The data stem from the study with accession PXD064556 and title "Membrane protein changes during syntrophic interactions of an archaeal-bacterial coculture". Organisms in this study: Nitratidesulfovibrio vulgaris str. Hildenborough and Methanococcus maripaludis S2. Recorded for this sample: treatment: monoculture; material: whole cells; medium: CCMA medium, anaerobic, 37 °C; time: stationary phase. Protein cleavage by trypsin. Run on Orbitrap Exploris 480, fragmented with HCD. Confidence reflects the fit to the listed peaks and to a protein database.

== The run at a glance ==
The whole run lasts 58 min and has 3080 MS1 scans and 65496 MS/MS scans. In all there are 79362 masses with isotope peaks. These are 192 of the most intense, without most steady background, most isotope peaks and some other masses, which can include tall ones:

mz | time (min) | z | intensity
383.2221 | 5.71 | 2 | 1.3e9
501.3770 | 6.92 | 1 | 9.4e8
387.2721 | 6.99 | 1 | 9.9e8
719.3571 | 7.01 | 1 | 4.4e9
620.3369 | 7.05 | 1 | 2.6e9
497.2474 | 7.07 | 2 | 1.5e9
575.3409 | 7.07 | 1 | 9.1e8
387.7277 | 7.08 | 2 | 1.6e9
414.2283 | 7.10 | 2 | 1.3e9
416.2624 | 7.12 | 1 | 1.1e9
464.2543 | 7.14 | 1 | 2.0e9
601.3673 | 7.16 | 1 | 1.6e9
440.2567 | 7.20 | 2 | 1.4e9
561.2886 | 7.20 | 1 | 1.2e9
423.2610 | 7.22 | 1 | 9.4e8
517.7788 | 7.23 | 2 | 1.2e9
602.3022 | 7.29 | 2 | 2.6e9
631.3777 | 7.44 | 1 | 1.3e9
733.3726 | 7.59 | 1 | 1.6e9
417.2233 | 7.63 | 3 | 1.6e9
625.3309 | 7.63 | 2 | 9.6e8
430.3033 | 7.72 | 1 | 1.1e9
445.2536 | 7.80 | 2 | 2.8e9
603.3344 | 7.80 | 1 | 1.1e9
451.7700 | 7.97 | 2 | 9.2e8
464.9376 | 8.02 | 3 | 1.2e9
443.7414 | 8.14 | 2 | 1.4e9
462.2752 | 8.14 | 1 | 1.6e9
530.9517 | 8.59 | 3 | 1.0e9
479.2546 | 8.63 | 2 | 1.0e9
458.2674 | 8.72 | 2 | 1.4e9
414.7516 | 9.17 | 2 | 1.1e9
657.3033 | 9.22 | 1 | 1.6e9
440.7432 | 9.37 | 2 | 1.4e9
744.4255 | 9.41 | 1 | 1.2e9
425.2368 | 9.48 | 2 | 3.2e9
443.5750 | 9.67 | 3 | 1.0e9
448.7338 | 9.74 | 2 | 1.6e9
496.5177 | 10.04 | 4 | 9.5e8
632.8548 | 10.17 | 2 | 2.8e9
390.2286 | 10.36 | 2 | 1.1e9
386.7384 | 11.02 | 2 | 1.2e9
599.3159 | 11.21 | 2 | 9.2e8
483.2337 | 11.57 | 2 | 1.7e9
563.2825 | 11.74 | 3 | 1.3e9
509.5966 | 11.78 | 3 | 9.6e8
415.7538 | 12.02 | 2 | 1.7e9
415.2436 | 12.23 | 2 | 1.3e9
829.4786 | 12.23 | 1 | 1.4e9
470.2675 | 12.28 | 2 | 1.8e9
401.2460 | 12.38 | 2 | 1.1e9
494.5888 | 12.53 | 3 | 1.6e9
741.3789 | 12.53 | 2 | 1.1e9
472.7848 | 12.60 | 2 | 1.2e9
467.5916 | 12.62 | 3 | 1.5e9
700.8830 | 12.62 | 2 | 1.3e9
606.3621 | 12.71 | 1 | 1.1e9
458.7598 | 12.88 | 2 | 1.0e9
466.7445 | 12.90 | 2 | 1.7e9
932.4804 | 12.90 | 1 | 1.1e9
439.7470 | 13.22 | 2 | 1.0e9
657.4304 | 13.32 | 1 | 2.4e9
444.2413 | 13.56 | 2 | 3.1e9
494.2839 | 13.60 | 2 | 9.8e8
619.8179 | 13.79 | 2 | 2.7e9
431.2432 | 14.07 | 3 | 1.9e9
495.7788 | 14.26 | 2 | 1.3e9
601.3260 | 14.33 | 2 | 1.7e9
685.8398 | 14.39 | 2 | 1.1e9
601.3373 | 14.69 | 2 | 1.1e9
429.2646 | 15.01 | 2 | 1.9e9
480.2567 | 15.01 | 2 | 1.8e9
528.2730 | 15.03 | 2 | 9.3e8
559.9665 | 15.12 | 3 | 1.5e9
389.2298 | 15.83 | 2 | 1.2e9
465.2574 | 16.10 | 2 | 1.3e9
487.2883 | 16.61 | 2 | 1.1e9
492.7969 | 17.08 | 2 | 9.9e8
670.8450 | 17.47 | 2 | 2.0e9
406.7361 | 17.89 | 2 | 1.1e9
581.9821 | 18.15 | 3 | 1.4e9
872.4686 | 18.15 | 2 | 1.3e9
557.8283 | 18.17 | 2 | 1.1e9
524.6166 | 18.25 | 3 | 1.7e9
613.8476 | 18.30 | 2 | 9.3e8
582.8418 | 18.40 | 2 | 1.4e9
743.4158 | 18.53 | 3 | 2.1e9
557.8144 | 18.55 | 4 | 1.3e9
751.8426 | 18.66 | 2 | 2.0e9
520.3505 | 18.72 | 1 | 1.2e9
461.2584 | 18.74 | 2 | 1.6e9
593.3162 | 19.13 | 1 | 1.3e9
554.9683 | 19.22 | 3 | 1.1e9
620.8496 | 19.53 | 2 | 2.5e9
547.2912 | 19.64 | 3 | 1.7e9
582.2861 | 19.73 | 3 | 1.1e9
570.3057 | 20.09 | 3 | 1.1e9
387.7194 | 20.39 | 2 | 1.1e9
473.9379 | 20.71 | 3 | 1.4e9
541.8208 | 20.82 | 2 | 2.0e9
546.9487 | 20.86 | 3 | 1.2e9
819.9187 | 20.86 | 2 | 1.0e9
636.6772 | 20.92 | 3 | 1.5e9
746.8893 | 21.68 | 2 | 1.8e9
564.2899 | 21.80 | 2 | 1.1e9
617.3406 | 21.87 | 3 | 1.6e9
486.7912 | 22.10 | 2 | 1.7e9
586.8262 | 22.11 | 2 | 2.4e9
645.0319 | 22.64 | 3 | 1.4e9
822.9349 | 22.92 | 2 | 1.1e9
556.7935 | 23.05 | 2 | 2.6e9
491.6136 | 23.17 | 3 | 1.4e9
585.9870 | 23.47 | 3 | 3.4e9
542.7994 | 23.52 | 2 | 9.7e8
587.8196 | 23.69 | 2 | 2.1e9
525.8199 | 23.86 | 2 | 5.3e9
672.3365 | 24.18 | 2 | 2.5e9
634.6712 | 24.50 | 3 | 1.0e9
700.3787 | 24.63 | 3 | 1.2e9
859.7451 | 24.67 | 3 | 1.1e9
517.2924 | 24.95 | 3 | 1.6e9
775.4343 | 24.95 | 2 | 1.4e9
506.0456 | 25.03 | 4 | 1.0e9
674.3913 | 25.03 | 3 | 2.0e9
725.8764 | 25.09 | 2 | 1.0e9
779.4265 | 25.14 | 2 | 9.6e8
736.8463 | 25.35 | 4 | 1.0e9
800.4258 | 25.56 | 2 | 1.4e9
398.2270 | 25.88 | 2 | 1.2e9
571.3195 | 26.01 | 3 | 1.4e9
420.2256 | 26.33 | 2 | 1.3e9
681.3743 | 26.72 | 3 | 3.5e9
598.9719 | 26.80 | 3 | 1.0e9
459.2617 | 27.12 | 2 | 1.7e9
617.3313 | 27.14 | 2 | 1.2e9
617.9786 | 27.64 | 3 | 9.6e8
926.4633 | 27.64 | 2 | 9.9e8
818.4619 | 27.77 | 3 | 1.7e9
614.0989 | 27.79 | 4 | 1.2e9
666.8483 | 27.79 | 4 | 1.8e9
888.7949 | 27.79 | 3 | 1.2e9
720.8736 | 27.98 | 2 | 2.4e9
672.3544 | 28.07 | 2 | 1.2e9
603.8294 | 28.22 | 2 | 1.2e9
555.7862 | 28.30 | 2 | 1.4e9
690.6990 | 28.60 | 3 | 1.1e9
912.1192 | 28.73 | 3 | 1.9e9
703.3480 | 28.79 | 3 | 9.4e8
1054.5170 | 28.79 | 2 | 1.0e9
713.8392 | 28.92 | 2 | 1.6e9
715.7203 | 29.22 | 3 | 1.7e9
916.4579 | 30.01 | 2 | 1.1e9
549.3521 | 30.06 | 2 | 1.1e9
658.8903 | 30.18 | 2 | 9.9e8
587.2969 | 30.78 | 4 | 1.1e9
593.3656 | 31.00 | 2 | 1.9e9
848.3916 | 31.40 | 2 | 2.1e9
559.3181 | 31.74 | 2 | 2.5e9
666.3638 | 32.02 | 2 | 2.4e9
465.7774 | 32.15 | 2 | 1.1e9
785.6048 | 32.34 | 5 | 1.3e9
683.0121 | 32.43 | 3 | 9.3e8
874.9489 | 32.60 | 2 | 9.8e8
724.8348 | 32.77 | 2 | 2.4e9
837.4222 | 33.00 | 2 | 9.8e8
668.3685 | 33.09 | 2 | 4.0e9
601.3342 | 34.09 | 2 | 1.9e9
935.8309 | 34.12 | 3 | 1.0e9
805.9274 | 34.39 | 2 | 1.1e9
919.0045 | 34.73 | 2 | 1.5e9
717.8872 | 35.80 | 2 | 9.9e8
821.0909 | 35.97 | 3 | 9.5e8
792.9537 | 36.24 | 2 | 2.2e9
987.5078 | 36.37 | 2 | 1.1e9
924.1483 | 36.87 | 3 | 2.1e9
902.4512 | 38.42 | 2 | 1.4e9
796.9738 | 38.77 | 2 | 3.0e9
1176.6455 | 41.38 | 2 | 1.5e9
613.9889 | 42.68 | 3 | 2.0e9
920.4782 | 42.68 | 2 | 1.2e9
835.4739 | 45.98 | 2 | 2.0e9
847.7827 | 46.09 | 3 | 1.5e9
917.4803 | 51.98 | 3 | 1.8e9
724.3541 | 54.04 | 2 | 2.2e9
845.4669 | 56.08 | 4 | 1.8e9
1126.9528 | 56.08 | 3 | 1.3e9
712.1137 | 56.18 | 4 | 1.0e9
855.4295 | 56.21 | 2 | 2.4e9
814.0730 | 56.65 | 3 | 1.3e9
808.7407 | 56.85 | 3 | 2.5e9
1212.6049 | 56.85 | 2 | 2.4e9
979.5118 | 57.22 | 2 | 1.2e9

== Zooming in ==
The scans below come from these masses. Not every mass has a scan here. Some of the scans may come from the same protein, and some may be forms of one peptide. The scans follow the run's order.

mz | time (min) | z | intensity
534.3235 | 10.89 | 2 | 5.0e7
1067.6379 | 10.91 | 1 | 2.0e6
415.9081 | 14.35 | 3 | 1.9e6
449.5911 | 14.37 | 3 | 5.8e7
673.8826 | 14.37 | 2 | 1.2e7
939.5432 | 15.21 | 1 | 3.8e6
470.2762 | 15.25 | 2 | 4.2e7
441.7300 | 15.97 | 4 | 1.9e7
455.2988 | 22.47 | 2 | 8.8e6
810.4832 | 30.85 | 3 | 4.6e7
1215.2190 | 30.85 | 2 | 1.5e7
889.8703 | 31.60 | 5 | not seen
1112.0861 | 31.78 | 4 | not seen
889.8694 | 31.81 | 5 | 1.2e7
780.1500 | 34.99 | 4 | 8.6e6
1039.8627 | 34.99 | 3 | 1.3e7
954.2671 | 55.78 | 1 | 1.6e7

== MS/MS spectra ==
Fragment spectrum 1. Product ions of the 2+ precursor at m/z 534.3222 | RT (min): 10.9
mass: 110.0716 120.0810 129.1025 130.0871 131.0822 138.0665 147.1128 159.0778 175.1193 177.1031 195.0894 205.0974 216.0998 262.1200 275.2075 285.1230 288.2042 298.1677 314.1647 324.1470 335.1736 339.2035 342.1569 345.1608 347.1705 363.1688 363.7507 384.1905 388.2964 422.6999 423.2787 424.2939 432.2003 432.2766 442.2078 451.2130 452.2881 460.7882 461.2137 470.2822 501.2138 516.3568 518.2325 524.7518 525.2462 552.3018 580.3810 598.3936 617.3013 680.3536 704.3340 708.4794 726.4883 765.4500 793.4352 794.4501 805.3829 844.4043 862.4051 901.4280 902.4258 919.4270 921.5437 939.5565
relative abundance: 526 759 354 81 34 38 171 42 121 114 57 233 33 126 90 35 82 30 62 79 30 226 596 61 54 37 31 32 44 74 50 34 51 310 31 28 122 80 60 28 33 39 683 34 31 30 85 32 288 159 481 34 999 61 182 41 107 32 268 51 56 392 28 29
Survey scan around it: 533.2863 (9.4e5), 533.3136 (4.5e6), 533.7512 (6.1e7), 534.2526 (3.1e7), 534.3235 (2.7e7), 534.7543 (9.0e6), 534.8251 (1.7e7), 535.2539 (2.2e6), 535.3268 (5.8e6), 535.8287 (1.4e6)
Annotation: 147.1128 [y1 +K], 275.2075 [y2 +K], 388.2964 [y3 +I], 516.3568 [y4 +Q], 726.4883 [y6 +PL], 363.7507 [y6++], 432.2766 [y7++ +H], 460.7882 [y8++ +G], 205.0974 [b2 +FG], 342.1569 [b3 +H], 552.3018 [b5 +PL], 680.3536 [b6 +Q], 793.4352 [b7 +I], 921.5437 [b8 +K], 129.1025 [y1-H2O], 130.0871 [y1-NH3], 324.1470 [b3-H2O], 177.1031 [a2], 314.1647 [a3], 195.0894 [internal-GH], 339.2035 [internal-PLQ], 452.2881 [internal-PLQI], 580.3810 [internal-PLQIK], 110.0716 [immonium H], 120.0810 [immonium F]
Likeliest peptide: FGHPLQIKK - secure
Source protein: Acetolactate synthase (ilvB, Q6LZH8)
Likely also present: FGGTSVGNGDR, charge 2, m/z 533.75; its peaks: 175.1193 [y1], 262.1200 [b3], 347.1705 [y3], 363.1688 [b4], 461.2137 [y4], 518.2325 [y5], 617.3013 [y6], 704.3340 [y7], 805.3829 [y8], 862.4051 [y9], 919.4270 [y10]

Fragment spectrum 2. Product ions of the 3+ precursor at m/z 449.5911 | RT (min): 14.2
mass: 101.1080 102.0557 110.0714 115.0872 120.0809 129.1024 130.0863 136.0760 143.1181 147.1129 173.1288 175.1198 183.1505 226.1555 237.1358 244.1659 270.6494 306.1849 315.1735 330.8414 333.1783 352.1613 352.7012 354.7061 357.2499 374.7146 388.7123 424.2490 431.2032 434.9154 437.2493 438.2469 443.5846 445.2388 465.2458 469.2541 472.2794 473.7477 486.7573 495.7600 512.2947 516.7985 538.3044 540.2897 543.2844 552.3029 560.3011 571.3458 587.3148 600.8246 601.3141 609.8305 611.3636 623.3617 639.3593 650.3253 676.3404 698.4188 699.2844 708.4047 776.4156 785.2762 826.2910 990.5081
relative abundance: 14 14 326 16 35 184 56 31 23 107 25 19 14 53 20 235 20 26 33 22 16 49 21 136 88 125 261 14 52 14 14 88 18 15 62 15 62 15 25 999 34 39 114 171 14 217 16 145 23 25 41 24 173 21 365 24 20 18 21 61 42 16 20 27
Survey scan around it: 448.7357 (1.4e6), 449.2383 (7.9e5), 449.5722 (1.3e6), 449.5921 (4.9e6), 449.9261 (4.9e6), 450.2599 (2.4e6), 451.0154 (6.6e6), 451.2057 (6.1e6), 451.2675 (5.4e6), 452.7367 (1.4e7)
Annotation: 147.1129 [y1 +K], 244.1659 [y2 +P], 357.2499 [y3 +L], 472.2794 [y4 +D], 571.3458 [y5 +V], 708.4047 [y6 +H], 354.7061 [y6++], 516.7985 [y10++], 623.3617 [y12++ +GR], 469.2541 [b5], 540.2897 [b6 +A], 270.6494 [b6++], 639.3593 [b7 +V], 776.4156 [b8 +H], 388.7123 [b8++], 438.2469 [b9++ +V], 990.5081 [b10 +D], 495.7600 [b10++], 552.3029 [b11++ +L], 600.8246 [b12++ +P], 129.1024 [y1-H2O], 130.0863 [y1-NH3], 226.1555 [y2-H2O], 486.7573 [b10-H2O++], 512.2947 [a6], 611.3636 [a7], 443.5846 [p-H2O+++], 237.1358 [internal-VH], 352.1613 [internal-HVD], 465.2458 [internal-HVDL], 101.1080 [immonium K], 110.0714 [immonium H]
Likeliest peptide: TGRPGAVHVDLPK - secure
Source protein: Acetolactate synthase (ilvB, Q6LZH8)

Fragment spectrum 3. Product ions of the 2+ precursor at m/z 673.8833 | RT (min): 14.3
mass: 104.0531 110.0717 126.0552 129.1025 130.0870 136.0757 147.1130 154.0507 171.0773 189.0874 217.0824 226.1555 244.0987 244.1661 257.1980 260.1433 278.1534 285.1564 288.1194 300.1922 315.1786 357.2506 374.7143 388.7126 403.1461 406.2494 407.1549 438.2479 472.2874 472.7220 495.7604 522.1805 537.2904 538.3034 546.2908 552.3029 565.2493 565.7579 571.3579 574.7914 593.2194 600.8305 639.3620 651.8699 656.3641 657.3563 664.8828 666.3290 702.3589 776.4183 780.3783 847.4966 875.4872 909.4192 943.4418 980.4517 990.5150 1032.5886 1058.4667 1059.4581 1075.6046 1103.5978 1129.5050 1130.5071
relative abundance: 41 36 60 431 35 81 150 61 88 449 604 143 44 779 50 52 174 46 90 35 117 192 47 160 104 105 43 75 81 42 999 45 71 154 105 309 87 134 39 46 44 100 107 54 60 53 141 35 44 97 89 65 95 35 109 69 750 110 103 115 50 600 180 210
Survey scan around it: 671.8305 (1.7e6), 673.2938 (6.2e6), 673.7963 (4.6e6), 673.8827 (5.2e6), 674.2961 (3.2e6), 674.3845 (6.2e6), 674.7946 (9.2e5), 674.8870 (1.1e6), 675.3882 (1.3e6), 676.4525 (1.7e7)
Same neutral mass as scan 2, at another charge and at about the same time. Shared peaks include that scan's b9++, b10, b10++, b11++, b12++, y1, y2 and y3.
Annotation: 147.1130 [y1 +K], 244.1661 [y2 +P], 357.2506 [y3 +L], 1032.5886 [y10], 315.1786 [b3 +TGR], 639.3620 [b7], 776.4183 [b8 +H], 388.7126 [b8++], 875.4872 [b9 +V], 438.2479 [b9++], 990.5150 [b10 +D], 495.7604 [b10++], 1103.5978 [b11 +L], 552.3029 [b11++], 600.8305 [b12++ +P], 129.1025 [y1-H2O], 130.0870 [y1-NH3], 226.1555 [y2-H2O], 847.4966 [a9], 1075.6046 [a11], 664.8828 [p-H2O++], 110.0717 [immonium H]
Likeliest peptide: TGRPGAVHVDLPK - secure
Source protein: Acetolactate synthase (ilvB, Q6LZH8)

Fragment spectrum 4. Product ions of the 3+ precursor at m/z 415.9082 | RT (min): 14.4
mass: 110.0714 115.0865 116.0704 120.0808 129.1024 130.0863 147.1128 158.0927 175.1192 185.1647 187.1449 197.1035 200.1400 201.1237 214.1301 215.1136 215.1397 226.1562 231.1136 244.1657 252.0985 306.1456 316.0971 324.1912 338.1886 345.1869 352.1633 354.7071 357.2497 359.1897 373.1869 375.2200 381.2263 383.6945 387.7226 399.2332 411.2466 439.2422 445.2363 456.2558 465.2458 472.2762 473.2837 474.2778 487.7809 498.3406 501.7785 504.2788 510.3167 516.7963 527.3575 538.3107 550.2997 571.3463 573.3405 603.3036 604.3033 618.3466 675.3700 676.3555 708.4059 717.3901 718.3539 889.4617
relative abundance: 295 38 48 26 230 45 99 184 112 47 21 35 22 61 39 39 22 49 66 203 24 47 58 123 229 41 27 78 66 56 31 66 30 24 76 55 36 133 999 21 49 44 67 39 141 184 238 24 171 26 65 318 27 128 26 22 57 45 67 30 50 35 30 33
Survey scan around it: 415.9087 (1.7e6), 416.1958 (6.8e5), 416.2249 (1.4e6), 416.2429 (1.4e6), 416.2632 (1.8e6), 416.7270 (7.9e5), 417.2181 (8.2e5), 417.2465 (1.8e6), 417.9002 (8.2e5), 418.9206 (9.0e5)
Relative to scan 2, the neutral mass is about 101.05 Da lighter. The two peak together, so the shorter may have broken off the longer in the ion source. Shared peaks include scan 2's y1, y2, y3, y4, y5, y6, y6++ and y10++. Shifted by that mass, divided by the ion's charge: scan 2's b6 to 439.2422 (b5 here), b7 to 538.3107 (b6 here), b8 to 675.3700 (b7 here), b8++ to 338.1886 (b7++ here), b9++ to 387.7226 (b8++ here).
Annotation: 147.1128 [y1 +K], 244.1657 [y2 +P], 357.2497 [y3 +L], 472.2762 [y4 +D], 571.3463 [y5 +V], 708.4059 [y6 +H], 354.7071 [y6++], 516.7963 [y10++], 214.1301 [b2 +GR], 439.2422 [b5 +PGA], 538.3107 [b6 +V], 675.3700 [b7 +H], 338.1886 [b7++], 387.7226 [b8++ +V], 889.4617 [b9 +D], 445.2363 [b9++], 501.7785 [b10++ +L], 550.2997 [b11++ +P], 129.1024 [y1-H2O], 130.0863 [y1-NH3], 226.1562 [y2-H2O], 197.1035 [b2-NH3], 411.2466 [a5], 510.3167 [a6], 352.1633 [internal-HVD], 465.2458 [internal-HVDL], 110.0714 [immonium H]
Likeliest peptide: GRPGAVHVDLPK - secure
Source protein: Acetolactate synthase (ilvB, Q6LZH8)

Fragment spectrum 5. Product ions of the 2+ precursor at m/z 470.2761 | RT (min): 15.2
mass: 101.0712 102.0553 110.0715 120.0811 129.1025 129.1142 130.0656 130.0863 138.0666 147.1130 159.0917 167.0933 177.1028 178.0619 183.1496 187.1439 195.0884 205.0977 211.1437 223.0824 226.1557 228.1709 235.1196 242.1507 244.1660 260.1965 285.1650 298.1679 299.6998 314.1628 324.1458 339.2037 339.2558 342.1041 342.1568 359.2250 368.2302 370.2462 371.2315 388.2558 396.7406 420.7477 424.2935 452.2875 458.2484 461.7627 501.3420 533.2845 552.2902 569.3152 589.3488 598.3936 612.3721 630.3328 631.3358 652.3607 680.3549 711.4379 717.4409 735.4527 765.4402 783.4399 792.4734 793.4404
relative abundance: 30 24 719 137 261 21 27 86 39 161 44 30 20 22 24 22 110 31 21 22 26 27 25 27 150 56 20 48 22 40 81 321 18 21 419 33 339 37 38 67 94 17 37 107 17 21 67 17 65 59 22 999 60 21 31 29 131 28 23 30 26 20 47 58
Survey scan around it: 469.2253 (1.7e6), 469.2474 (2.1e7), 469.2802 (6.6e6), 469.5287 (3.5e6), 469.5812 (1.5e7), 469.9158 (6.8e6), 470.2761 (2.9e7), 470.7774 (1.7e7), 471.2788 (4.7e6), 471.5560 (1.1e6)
Against scan 1, this peptide measures about 128.09 Da lighter. Recurring here: scan 1's b2, b3, b5, b6, b7 and y1. Moved by the same mass, divided by the ion's charge: scan 1's y3 to 260.1965 (y2 here), y4 to 388.2558 (y3 here), y6 to 598.3936 (y5 here), y6++ to 299.6998 (y5++ here), y7++ to 368.2302 (y6++ here).
Annotation: 147.1130 [y1 +K], 260.1965 [y2 +I], 388.2558 [y3 +Q], 501.3420 [y4 +L], 598.3936 [y5 +P], 299.6998 [y5++], 735.4527 [y6 +H], 368.2302 [y6++], 792.4734 [y7 +G], 396.7406 [y7++], 205.0977 [b2 +FG], 342.1568 [b3 +H], 552.2902 [b5 +PL], 680.3549 [b6 +Q], 793.4404 [b7 +I], 129.1025 [y1-H2O], 130.0863 [y1-NH3], 370.2462 [y3-H2O], 371.2315 [y3-NH3], 324.1458 [b3-H2O], 177.1028 [a2], 314.1628 [a3], 652.3607 [a6], 765.4402 [a7], 461.7627 [p-NH3++], 167.0933 [internal-GH-CO], 183.1496 [internal-PL-CO], 195.0884 [internal-GH], 211.1437 [internal-PL], 235.1196 [internal-HP], 242.1507 [internal-LQ], 339.2037 [internal-PLQ], 452.2875 [internal-PLQI], 101.0712 [immonium Q], 110.0715 [immonium H], 120.0811 [immonium F]
Likeliest peptide: FGHPLQIK - secure
Source protein: Acetolactate synthase (ilvB, Q6LZH8)

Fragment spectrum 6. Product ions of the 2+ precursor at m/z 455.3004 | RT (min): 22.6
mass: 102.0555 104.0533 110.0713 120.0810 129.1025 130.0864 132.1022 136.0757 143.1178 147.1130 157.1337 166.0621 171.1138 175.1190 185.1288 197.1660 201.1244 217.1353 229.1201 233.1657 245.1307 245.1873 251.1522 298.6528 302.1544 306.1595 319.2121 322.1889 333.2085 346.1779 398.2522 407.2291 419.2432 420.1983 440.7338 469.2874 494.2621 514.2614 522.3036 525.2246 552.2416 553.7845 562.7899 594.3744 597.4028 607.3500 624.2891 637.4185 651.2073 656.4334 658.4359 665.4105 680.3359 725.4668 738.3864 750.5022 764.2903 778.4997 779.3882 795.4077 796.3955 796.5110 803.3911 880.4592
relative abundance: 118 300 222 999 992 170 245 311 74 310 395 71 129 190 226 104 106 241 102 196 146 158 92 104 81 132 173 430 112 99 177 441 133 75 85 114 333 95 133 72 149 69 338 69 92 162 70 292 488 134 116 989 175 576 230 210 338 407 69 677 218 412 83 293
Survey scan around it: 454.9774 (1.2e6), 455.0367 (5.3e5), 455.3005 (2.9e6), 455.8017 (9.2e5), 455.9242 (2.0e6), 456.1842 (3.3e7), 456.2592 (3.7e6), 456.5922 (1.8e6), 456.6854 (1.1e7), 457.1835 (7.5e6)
Annotation: 132.1022 [y1 +I], 245.1873 [y2 +I], 597.4028 [y5 +RPV], 725.4668 [y6 +Q], 796.5110 [y7 +A], 185.1288 [b2 +IA], 469.2874 [b4 +QR], 665.4105 [b6 +PV], 333.2085 [b6++], 778.4997 [b7 +I], 157.1337 [a2], 637.4185 [a6], 750.5022 [a7]
Likeliest peptide: IAQRPVII - secure
Source protein: Acetolactate synthase (ilvB, Q6LZH8)

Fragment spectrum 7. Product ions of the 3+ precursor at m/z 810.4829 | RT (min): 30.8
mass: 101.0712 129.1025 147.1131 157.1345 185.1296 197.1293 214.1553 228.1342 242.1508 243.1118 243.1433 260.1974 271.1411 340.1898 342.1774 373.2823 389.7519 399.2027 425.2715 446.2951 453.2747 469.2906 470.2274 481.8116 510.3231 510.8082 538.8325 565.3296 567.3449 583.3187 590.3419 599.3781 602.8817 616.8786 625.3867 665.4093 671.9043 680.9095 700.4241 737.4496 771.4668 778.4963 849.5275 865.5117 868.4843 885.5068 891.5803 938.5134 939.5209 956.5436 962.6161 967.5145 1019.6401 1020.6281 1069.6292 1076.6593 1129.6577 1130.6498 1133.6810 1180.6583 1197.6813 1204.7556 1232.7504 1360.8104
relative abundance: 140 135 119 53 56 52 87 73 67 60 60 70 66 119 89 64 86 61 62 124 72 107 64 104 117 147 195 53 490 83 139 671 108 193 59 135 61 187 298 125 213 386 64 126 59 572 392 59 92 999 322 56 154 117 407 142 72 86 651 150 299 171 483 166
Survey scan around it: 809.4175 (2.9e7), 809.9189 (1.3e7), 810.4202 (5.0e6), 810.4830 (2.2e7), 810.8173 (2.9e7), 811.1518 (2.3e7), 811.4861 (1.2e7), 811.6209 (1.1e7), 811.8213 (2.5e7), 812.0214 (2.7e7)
Against scan 6, this peptide measures about 1519.84 Da heavier. The peaks in common include that scan's b2, b4, b6 and b7.
Annotation: 147.1131 [y1 +K], 260.1974 [y2 +I], 373.2823 [y3 +L], 599.3781 [y5 +PE], 700.4241 [y6 +T], 771.4668 [y7 +A], 885.5068 [y8 +N], 956.5436 [y9 +A], 1069.6292 [y10 +I], 1197.6813 [y11 +Q], 185.1296 [b2 +IA], 469.2906 [b4 +QR], 665.4093 [b6 +PV], 778.4963 [b7 +I], 389.7519 [b7++], 891.5803 [b8 +I], 446.2951 [b8++], 962.6161 [b9 +A], 481.8116 [b9++], 1019.6401 [b10 +G], 510.3231 [b10++], 1076.6593 [b11 +G], 538.8325 [b11++], 1133.6810 [b12 +G], 567.3449 [b12++], 1232.7504 [b13 +V], 616.8786 [b13++], 1360.8104 [b14 +Q], 680.9095 [b14++], 737.4496 [b15++ +I], 865.5117 [b18++ +ANA], 129.1025 [y1-H2O], 868.4843 [y8-NH3], 939.5209 [y9-NH3], 1180.6583 [y11-NH3], 590.3419 [y11-H2O++], 671.9043 [b14-H2O++], 157.1345 [a2], 1204.7556 [a13], 197.1293 [internal-PV], 214.1553 [internal-QI-CO], 228.1342 [internal-VQ], 242.1508 [internal-QI], 243.1118 [internal-AGGG], 271.1411 [internal-GGGV], 340.1898 [internal-PEL], 342.1774 [internal-GGVQ], 453.2747 [internal-PELI], 101.0712 [immonium Q]
Likeliest peptide: IAQRPVIIAGGGVQIANATPELIK - secure
Source protein: Acetolactate synthase (ilvB, Q6LZH8)

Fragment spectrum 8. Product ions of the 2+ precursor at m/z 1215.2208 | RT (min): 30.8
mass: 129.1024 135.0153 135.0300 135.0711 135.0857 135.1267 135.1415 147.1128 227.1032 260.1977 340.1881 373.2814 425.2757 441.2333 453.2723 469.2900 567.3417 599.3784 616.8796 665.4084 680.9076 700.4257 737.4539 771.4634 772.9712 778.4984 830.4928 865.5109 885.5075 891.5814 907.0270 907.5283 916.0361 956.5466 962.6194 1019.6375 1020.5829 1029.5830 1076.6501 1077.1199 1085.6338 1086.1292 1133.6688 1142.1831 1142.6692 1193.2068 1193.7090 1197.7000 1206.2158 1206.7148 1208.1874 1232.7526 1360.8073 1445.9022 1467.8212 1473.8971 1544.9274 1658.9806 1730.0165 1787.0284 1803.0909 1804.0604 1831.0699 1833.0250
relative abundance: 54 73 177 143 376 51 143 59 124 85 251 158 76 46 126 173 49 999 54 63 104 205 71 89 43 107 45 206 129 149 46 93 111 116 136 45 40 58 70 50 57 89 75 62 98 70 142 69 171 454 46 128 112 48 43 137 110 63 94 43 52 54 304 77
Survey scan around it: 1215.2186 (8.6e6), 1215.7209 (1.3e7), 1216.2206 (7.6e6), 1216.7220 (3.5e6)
The same neutral mass as scan 7, at another charge and at about the same time. The peaks in common include scan 7's y2, y3, y5, y6, y7, y8, y9 and y11.
Annotation: 147.1128 [y1 +K], 260.1977 [y2 +I], 373.2814 [y3 +L], 599.3784 [y5 +PE], 700.4257 [y6 +T], 771.4634 [y7 +A], 885.5075 [y8 +N], 956.5466 [y9 +A], 1197.7000 [y11 +QI], 1467.8212 [y15], 469.2900 [b4], 665.4084 [b6 +PV], 778.4984 [b7 +I], 891.5814 [b8 +I], 962.6194 [b9 +A], 1019.6375 [b10 +G], 1076.6501 [b11 +G], 1133.6688 [b12 +G], 567.3417 [b12++], 1232.7526 [b13 +V], 616.8796 [b13++], 1360.8073 [b14 +Q], 680.9076 [b14++], 1473.8971 [b15 +I], 737.4539 [b15++], 1544.9274 [b16 +A], 772.9712 [b16++], 1658.9806 [b17 +N], 1730.0165 [b18 +A], 865.5109 [b18++], 1831.0699 [b19 +T], 916.0361 [b19++], 1085.6338 [b22++ +PEL], 129.1024 [y1-H2O], 907.0270 [b19-H2O++], 907.5283 [b19-NH3++], 1020.5829 [b21-NH3++], 1077.1199 [b22-NH3++], 1445.9022 [a15], 1206.2158 [p-H2O++], 1206.7148 [p-NH3++], 227.1032 [internal-PE], 340.1881 [internal-PEL], 441.2333 [internal-TPEL], 453.2723 [internal-PELI], 1086.1292 [b22++ isotope]
Likeliest peptide: IAQRPVIIAGGGVQIANATPELIK - secure
Source protein: Acetolactate synthase (ilvB, Q6LZH8)

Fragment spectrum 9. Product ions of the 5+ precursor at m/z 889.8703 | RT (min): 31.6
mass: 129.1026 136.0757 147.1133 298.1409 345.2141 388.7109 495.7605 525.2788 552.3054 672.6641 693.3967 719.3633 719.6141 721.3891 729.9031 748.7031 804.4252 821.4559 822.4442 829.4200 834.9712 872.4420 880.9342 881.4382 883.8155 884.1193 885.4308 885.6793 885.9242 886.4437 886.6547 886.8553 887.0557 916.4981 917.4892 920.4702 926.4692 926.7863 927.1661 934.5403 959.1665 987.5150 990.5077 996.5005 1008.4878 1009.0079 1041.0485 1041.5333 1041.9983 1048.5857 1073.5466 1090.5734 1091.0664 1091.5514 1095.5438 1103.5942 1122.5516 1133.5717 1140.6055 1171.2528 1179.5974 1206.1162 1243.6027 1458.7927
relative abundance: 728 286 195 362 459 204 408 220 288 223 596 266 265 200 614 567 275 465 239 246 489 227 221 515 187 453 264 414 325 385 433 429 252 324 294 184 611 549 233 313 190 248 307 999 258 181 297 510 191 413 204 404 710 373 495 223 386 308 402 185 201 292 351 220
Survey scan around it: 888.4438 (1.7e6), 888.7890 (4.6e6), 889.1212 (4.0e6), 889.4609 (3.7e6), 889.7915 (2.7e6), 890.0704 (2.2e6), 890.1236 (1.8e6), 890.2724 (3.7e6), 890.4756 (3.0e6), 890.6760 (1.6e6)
Compared with scan 3, this peptide measures about 3098.56 Da heavier. Shared peaks include that scan's b8++, b10, b10++, b11, b11++ and y1.
Annotation: 147.1133 [y1 +K], 345.2141 [y3 +PT], 693.3967 [y6 +GYK], 821.4559 [y7 +Q], 934.5403 [y8 +L], 1048.5857 [y9 +N], 1458.7927 [y13], 729.9031 [y13++], 834.9712 [y15++ +PI], 916.4981 [y16++ +Y], 388.7109 [b8++], 990.5077 [b10 +VD], 495.7605 [b10++], 1103.5942 [b11 +L], 552.3054 [b11++], 1008.4878 [b19++], 672.6641 [b19+++], 1122.5516 [b21++ +LD], 748.7031 [b21+++], 1243.6027 [b23++ +LE], 829.4200 [b23+++], 926.4692 [b25+++ +KY], 996.5005 [b27+++ +PI], 1095.5438 [b30+++ +PAE], 1171.2528 [b32+++ +IN], 129.1026 [y1-H2O], 804.4252 [y7-NH3], 721.3891 [y13-NH3++], 886.4437 [p-NH3^5], 298.1409 [internal-PAE], 136.0757 [immonium Y]
Likeliest peptide: TGRPGAVHVDLPKDVQDDDLDLEKYPIPAEINLQGYKPTK - probable
Source protein: Acetolactate synthase (ilvB, Q6LZH8)

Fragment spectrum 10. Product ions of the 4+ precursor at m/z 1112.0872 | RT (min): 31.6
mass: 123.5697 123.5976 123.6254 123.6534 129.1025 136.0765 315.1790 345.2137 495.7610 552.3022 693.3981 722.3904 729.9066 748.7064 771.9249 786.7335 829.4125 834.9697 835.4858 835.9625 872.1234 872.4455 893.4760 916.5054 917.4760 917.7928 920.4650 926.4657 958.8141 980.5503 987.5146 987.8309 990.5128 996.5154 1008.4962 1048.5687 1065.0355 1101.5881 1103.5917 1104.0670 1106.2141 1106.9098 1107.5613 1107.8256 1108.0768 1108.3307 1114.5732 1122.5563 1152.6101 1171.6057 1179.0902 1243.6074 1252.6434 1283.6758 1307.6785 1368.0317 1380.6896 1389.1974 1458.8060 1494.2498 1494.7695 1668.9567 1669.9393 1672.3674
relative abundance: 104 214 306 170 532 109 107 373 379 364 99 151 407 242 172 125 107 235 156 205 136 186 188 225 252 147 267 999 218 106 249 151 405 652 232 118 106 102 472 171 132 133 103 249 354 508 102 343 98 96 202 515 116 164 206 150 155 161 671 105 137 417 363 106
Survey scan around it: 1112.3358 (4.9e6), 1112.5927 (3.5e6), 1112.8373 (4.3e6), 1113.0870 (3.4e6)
Same neutral mass as scan 9, at another charge and at about the same time. The peaks in common include that scan's b27+++, y3, y6, y9, y13, y13++, y15++ and y16++.
Annotation: 345.2137 [y3 +PTK], 693.3981 [y6 +GYK], 1048.5687 [y9 +NLQ], 1458.8060 [y13], 729.9066 [y13++], 1668.9567 [y15 +PI], 834.9697 [y15++], 916.5054 [y16++ +Y], 980.5503 [y17++ +K], 1152.6101 [y30+++], 315.1790 [b3 +TGR], 990.5128 [b10], 495.7610 [b10++], 1103.5917 [b11 +L], 552.3022 [b11++], 722.3904 [b14++ +PKD], 771.9249 [b15++ +V], 835.9625 [b16++ +Q], 893.4760 [b17++ +D], 1008.4962 [b19++ +DD], 1065.0355 [b20++ +L], 1122.5563 [b21++ +D], 748.7064 [b21+++], 1179.0902 [b22++ +L], 1243.6074 [b23++ +E], 829.4125 [b23+++], 1307.6785 [b24++ +K], 872.1234 [b24+++], 1389.1974 [b25++ +Y], 926.4657 [b25+++], 958.8141 [b26+++ +P], 1494.2498 [b27++ +I], 996.5154 [b27+++], 129.1025 [y1-H2O], 1380.6896 [b25-NH3++], 1107.5613 [p-H2O++++], 1107.8256 [p-NH3++++], 136.0765 [immonium Y], 1108.0768 [p-NH3++++ isotope], 1108.3307 [p-NH3++++ 2nd isotope]
Likeliest peptide: TGRPGAVHVDLPKDVQDDDLDLEKYPIPAEINLQGYKPTK - probable
Source protein: Acetolactate synthase (ilvB, Q6LZH8)

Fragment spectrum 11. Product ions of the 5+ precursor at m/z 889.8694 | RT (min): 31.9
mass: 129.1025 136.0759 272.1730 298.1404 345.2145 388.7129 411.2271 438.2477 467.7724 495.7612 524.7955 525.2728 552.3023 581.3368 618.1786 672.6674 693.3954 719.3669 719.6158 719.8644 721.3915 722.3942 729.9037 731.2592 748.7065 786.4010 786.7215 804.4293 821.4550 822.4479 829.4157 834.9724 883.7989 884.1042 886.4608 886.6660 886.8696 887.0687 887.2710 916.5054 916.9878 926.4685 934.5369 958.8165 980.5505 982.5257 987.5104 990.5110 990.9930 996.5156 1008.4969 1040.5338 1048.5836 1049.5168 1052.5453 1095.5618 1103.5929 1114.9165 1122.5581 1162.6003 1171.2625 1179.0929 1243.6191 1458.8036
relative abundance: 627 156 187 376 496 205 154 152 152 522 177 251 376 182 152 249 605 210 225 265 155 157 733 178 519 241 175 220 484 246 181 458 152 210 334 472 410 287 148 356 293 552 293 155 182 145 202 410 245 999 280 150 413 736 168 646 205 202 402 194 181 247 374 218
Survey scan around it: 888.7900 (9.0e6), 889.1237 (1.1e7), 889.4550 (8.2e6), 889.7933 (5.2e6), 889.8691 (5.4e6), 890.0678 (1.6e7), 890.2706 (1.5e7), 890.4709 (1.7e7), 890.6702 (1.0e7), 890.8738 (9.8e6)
The same precursor as scan 9 and at about the same time. Recurring here: scan 9's y6, y7, y8, y9, y13, y13++, y15++ and y16++.
Annotation: 345.2145 [y3 +PTK], 693.3954 [y6 +GYK], 821.4550 [y7 +Q], 411.2271 [y7++], 934.5369 [y8 +L], 467.7724 [y8++], 1048.5836 [y9 +N], 524.7955 [y9++], 581.3368 [y10++ +I], 1458.8036 [y13 +PAE], 729.9037 [y13++], 834.9724 [y15++ +PI], 916.5054 [y16++ +Y], 980.5505 [y17++ +K], 1114.9165 [y29+++], 388.7129 [b8++], 438.2477 [b9++ +V], 990.5110 [b10 +D], 495.7612 [b10++], 1103.5929 [b11 +L], 552.3023 [b11++], 722.3942 [b14++ +PKD], 1008.4969 [b19++], 672.6674 [b19+++], 1122.5581 [b21++ +LD], 748.7065 [b21+++], 1179.0929 [b22++ +L], 786.4010 [b22+++], 1243.6191 [b23++ +E], 829.4157 [b23+++], 926.4685 [b25+++ +KY], 958.8165 [b26+++ +P], 996.5156 [b27+++ +I], 1052.5453 [b29+++ +PA], 1095.5618 [b30+++ +E], 1171.2625 [b32+++ +IN], 129.1025 [y1-H2O], 804.4293 [y7-NH3], 721.3915 [y13-NH3++], 886.4608 [p-NH3^5], 298.1404 [internal-PAE], 525.2728 [internal-PAEIN], 136.0759 [immonium Y], 886.6660 [p-NH3^5 isotope], 886.8696 [p-NH3^5 2nd isotope], 887.0687 [p-NH3^5 3rd isotope]
Likeliest peptide: TGRPGAVHVDLPKDVQDDDLDLEKYPIPAEINLQGYKPTK - secure
Source protein: Acetolactate synthase (ilvB, Q6LZH8)

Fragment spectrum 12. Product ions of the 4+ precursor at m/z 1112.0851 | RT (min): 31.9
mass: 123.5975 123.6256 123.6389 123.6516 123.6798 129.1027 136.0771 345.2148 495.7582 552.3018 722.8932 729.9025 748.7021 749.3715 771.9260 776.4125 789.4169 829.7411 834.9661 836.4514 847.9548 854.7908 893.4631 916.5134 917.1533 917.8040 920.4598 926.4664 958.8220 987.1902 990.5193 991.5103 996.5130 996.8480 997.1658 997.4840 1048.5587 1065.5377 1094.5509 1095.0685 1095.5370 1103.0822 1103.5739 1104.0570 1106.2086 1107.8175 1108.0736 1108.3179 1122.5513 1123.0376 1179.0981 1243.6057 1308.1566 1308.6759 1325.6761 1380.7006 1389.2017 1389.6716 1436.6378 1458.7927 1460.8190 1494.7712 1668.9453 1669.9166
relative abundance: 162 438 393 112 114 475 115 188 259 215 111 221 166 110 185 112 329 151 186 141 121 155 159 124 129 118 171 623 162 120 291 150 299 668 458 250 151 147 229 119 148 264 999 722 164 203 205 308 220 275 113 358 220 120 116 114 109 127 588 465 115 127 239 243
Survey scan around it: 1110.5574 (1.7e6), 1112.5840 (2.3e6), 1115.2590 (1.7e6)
The same neutral mass as scan 11, at another charge and at about the same time. Shared peaks include that scan's b26+++, b27+++, b30+++, y3, y13, y13++, y15++ and y16++.
Annotation: 345.2148 [y3 +PTK], 1048.5587 [y9], 1458.7927 [y13], 729.9025 [y13++], 1668.9453 [y15 +PI], 834.9661 [y15++], 916.5134 [y16++ +Y], 776.4125 [b8], 990.5193 [b10 +VD], 495.7582 [b10++], 1103.5739 [b11 +L], 552.3018 [b11++], 771.9260 [b15++], 893.4631 [b17++ +QD], 1122.5513 [b21++], 748.7021 [b21+++], 1179.0981 [b22++ +L], 1243.6057 [b23++ +E], 1389.2017 [b25++ +KY], 926.4664 [b25+++], 958.8220 [b26+++ +P], 996.5130 [b27+++ +I], 1095.5370 [b30+++ +PAE], 129.1027 [y1-H2O], 1380.7006 [b25-NH3++], 1107.8175 [p-NH3++++], 136.0771 [immonium Y], 996.8480 [b27+++ isotope], 1108.0736 [p-NH3++++ isotope], 1108.3179 [p-NH3++++ 2nd isotope]
Likeliest peptide: TGRPGAVHVDLPKDVQDDDLDLEKYPIPAEINLQGYKPTK - probable
Source protein: Acetolactate synthase (ilvB, Q6LZH8)

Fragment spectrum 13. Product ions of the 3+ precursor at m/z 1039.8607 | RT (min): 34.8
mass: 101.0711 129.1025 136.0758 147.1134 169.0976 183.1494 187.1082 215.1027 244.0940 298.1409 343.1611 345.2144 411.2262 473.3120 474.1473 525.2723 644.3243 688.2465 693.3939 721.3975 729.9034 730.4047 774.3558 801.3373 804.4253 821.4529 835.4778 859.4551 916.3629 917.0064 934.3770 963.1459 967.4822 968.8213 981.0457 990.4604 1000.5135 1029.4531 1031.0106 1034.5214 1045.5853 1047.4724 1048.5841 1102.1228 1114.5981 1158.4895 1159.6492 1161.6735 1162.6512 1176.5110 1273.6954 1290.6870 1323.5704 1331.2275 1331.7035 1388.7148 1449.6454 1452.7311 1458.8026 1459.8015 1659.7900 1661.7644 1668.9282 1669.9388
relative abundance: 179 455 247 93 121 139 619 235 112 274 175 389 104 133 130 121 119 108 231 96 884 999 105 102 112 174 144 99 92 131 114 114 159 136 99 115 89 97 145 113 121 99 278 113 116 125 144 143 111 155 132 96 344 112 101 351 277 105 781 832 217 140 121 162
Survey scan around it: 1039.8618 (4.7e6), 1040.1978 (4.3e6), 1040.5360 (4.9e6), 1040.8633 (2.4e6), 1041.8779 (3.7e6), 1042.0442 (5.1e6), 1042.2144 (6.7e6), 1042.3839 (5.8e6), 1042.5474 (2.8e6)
Compared with scan 11, this peptide measures about 1327.75 Da lighter. The peaks in common include that scan's y3, y6, y7, y7++, y9, y13 and y13++.
Annotation: 147.1134 [y1 +K], 345.2144 [y3 +PT], 473.3120 [y4 +K], 693.3939 [y6 +GY], 821.4529 [y7 +Q], 411.2262 [y7++], 1048.5841 [y9 +NL], 1161.6735 [y10 +I], 1290.6870 [y11 +E], 1458.8026 [y13 +PA], 729.9034 [y13++], 1668.9282 [y15 +PI], 215.1027 [b2 +DV], 343.1611 [b3 +Q], 688.2465 [b6 +DDD], 801.3373 [b7 +L], 916.3629 [b8 +D], 1029.4531 [b9 +L], 1158.4895 [b10 +E], 1449.6454 [b12 +KY], 1659.7900 [b14 +PI], 129.1025 [y1-H2O], 804.4253 [y7-NH3], 1273.6954 [y11-NH3], 721.3975 [y13-NH3++], 187.1082 [a2], 169.0976 [internal-PA], 244.0940 [internal-QD], 298.1409 [internal-PAE], 474.1473 [internal-QDDD], 525.2723 [internal-PAEIN], 101.0711 [immonium Q], 136.0758 [immonium Y], 730.4047 [y13++ isotope], 1459.8015 [y13 isotope], 1669.9388 [y15 isotope]
Likeliest peptide: DVQDDDLDLEKYPIPAEINLQGYKPTK - secure
Source protein: Acetolactate synthase (ilvB, Q6LZH8)
Likely also present: ILSENSIFEIEDDSPESR, charge 2, m/z 1040.49; its peaks: 644.3243 [b6], 934.3770 [y8], 1176.5110 [y10], 1323.5704 [y11]

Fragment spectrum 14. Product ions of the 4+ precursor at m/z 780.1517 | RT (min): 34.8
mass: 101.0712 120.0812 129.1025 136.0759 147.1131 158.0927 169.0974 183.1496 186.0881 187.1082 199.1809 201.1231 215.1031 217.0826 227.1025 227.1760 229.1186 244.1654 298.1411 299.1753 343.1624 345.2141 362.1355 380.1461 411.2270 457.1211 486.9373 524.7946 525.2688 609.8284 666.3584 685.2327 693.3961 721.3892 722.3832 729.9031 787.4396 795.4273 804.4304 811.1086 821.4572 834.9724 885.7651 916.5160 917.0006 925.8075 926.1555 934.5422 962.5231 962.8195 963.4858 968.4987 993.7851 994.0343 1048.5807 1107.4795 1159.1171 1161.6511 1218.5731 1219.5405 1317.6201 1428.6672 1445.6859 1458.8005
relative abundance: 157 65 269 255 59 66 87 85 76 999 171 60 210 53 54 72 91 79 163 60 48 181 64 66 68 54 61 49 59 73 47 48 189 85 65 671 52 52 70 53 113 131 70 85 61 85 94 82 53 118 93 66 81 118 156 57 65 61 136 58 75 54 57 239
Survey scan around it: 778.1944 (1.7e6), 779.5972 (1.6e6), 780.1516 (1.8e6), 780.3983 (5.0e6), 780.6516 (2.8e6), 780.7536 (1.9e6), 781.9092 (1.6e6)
Same neutral mass as scan 13, in a different charge state and at about the same time. Recurring here: scan 13's y1, y3, y6, y7, y7++, y9, y13 and y13++.
Annotation: 147.1131 [y1 +K], 345.2141 [y3 +PT], 693.3961 [y6 +GYK], 821.4572 [y7 +Q], 411.2270 [y7++], 934.5422 [y8 +L], 1048.5807 [y9 +N], 524.7946 [y9++], 1458.8005 [y13], 729.9031 [y13++], 486.9373 [y13+++], 834.9724 [y15++ +PI], 925.8075 [y24+++], 968.4987 [y25+++ +Q], 215.1031 [b2 +DV], 343.1624 [b3 +Q], 129.1025 [y1-H2O], 804.4304 [y7-NH3], 721.3892 [y13-NH3++], 187.1082 [a2], 158.0927 [internal-QG-CO], 169.0974 [internal-PA], 186.0881 [internal-QG], 201.1231 [internal-DL-CO], 229.1186 [internal-DL], 298.1411 [internal-PAE], 525.2688 [internal-PAEIN], 101.0712 [immonium Q], 136.0759 [immonium Y]
Likeliest peptide: DVQDDDLDLEKYPIPAEINLQGYKPTK - secure
Source protein: Acetolactate synthase (ilvB, Q6LZH8)

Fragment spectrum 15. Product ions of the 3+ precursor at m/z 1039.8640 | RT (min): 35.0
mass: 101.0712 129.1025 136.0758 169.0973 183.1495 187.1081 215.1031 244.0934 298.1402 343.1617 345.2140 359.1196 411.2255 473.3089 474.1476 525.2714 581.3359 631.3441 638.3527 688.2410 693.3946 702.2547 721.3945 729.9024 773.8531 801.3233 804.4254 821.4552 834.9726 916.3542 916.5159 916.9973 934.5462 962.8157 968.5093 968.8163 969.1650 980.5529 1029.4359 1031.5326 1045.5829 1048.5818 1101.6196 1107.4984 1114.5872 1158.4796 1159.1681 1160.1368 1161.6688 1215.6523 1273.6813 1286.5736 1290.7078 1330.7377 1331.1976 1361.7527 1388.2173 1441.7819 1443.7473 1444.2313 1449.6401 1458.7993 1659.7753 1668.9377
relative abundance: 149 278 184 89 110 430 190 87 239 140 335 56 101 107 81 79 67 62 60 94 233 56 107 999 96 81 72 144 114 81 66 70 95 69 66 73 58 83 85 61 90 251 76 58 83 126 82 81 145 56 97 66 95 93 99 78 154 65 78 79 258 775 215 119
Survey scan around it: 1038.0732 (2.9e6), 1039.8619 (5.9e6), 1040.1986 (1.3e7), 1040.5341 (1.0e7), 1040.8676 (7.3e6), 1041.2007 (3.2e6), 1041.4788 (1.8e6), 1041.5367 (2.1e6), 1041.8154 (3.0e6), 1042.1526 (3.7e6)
Same neutral mass as scan 14, in a different charge state and at about the same time. The peaks in common include scan 14's y6, y7, y7++, y8, y9, y13, y13++ and y15++.
Annotation: 345.2140 [y3 +PTK], 473.3089 [y4 +K], 693.3946 [y6 +GY], 821.4552 [y7 +Q], 411.2255 [y7++], 934.5462 [y8 +L], 1048.5818 [y9 +N], 1161.6688 [y10 +I], 581.3359 [y10++], 1290.7078 [y11 +E], 1361.7527 [y12 +A], 1458.7993 [y13 +P], 729.9024 [y13++], 1668.9377 [y15 +PI], 834.9726 [y15++], 980.5529 [y17++ +KY], 1101.6196 [y19++ +LE], 1388.2173 [y24++], 215.1031 [b2 +DV], 343.1617 [b3 +Q], 688.2410 [b6 +DDD], 801.3233 [b7 +L], 916.3542 [b8 +D], 1029.4359 [b9 +L], 1158.4796 [b10 +E], 1286.5736 [b11 +K], 1449.6401 [b12 +Y], 773.8531 [b13++ +P], 1659.7753 [b14 +I], 129.1025 [y1-H2O], 804.4254 [y7-NH3], 1273.6813 [y11-NH3], 1441.7819 [y13-NH3], 721.3945 [y13-NH3++], 187.1081 [a2], 169.0973 [internal-PA], 244.0934 [internal-QD], 298.1402 [internal-PAE], 359.1196 [internal-QDD], 474.1476 [internal-QDDD], 525.2714 [internal-PAEIN], 638.3527 [internal-PAEINL], 101.0712 [immonium Q], 136.0758 [immonium Y]
Likeliest peptide: DVQDDDLDLEKYPIPAEINLQGYKPTK - secure
Source protein: Acetolactate synthase (ilvB, Q6LZH8)

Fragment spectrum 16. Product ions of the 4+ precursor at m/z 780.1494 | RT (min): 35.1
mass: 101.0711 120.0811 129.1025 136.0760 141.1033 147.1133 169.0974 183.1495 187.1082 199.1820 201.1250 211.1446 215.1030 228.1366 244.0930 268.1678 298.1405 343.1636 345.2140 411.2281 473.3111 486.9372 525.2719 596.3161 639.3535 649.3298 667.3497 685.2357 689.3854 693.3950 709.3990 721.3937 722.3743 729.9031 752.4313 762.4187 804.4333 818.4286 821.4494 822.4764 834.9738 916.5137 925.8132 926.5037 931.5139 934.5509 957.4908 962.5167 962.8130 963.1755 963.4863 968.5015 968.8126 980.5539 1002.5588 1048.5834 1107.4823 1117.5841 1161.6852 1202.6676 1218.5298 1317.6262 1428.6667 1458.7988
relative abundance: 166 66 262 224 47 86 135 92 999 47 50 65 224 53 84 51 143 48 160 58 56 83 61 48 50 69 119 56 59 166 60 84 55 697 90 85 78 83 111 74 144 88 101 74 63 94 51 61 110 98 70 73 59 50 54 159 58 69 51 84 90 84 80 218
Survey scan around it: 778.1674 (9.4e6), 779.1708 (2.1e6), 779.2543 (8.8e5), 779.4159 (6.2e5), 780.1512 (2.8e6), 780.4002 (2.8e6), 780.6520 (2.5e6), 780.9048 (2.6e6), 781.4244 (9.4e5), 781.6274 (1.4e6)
Same neutral mass as scan 15, at another charge and at about the same time. Recurring here: that scan's y7++, y8, y9, y10, y13, y13++, y15++ and y17++.
Annotation: 147.1133 [y1 +K], 345.2140 [y3 +PT], 473.3111 [y4 +K], 693.3950 [y6 +GY], 821.4494 [y7 +Q], 411.2281 [y7++], 934.5509 [y8 +L], 1048.5834 [y9 +N], 1161.6852 [y10 +I], 1458.7988 [y13 +PAE], 729.9031 [y13++], 486.9372 [y13+++], 834.9738 [y15++ +PI], 916.5137 [y16++ +Y], 980.5539 [y17++ +K], 925.8132 [y24+++], 968.5015 [y25+++ +Q], 215.1030 [b2 +DV], 343.1636 [b3 +Q], 957.4908 [b25+++], 129.1025 [y1-H2O], 804.4333 [y7-NH3], 721.3937 [y13-NH3++], 187.1082 [a2], 141.1033 [internal-PA-CO], 169.0974 [internal-PA], 183.1495 [internal-PI-CO], 211.1446 [internal-PI], 228.1366 [internal-VQ], 244.0930 [internal-QD], 298.1405 [internal-PAE], 525.2719 [internal-PAEIN], 101.0711 [immonium Q], 136.0760 [immonium Y]
Likeliest peptide: DVQDDDLDLEKYPIPAEINLQGYKPTK - secure
Source protein: Acetolactate synthase (ilvB, Q6LZH8)

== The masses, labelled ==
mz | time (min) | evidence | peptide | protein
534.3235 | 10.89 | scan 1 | FGHPLQIKK | ilvB
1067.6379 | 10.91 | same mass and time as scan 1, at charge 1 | FGHPLQIKK | ilvB
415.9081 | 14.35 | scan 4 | GRPGAVHVDLPK | ilvB
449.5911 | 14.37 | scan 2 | TGRPGAVHVDLPK | ilvB
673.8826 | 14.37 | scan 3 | TGRPGAVHVDLPK | ilvB
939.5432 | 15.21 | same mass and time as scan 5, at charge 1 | FGHPLQIK | ilvB
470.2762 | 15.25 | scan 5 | FGHPLQIK | ilvB
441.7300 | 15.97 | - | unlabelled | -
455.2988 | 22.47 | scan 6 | IAQRPVII | ilvB
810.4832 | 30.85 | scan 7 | IAQRPVIIAGGGVQIANATPELIK | ilvB
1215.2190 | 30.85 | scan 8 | IAQRPVIIAGGGVQIANATPELIK | ilvB
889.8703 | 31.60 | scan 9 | TGRPGAVHVDLPKDVQDDDLDLEKYPIPAEINLQGYKPTK | ilvB
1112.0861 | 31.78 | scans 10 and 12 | TGRPGAVHVDLPKDVQDDDLDLEKYPIPAEINLQGYKPTK | ilvB
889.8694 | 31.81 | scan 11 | TGRPGAVHVDLPKDVQDDDLDLEKYPIPAEINLQGYKPTK | ilvB
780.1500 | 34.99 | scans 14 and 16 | DVQDDDLDLEKYPIPAEINLQGYKPTK | ilvB
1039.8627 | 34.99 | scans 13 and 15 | DVQDDDLDLEKYPIPAEINLQGYKPTK | ilvB
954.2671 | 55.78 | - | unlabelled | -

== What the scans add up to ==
- Scans 1, 2, 3, 4, 5, 6, 7, 8, 9, 10, 11, 12, 13, 14, 15 and 16: 8 peptides of Acetolactate synthase (ilvB, Q6LZH8). These scans cover residues 147-195 and 202-225 of its 587 residues.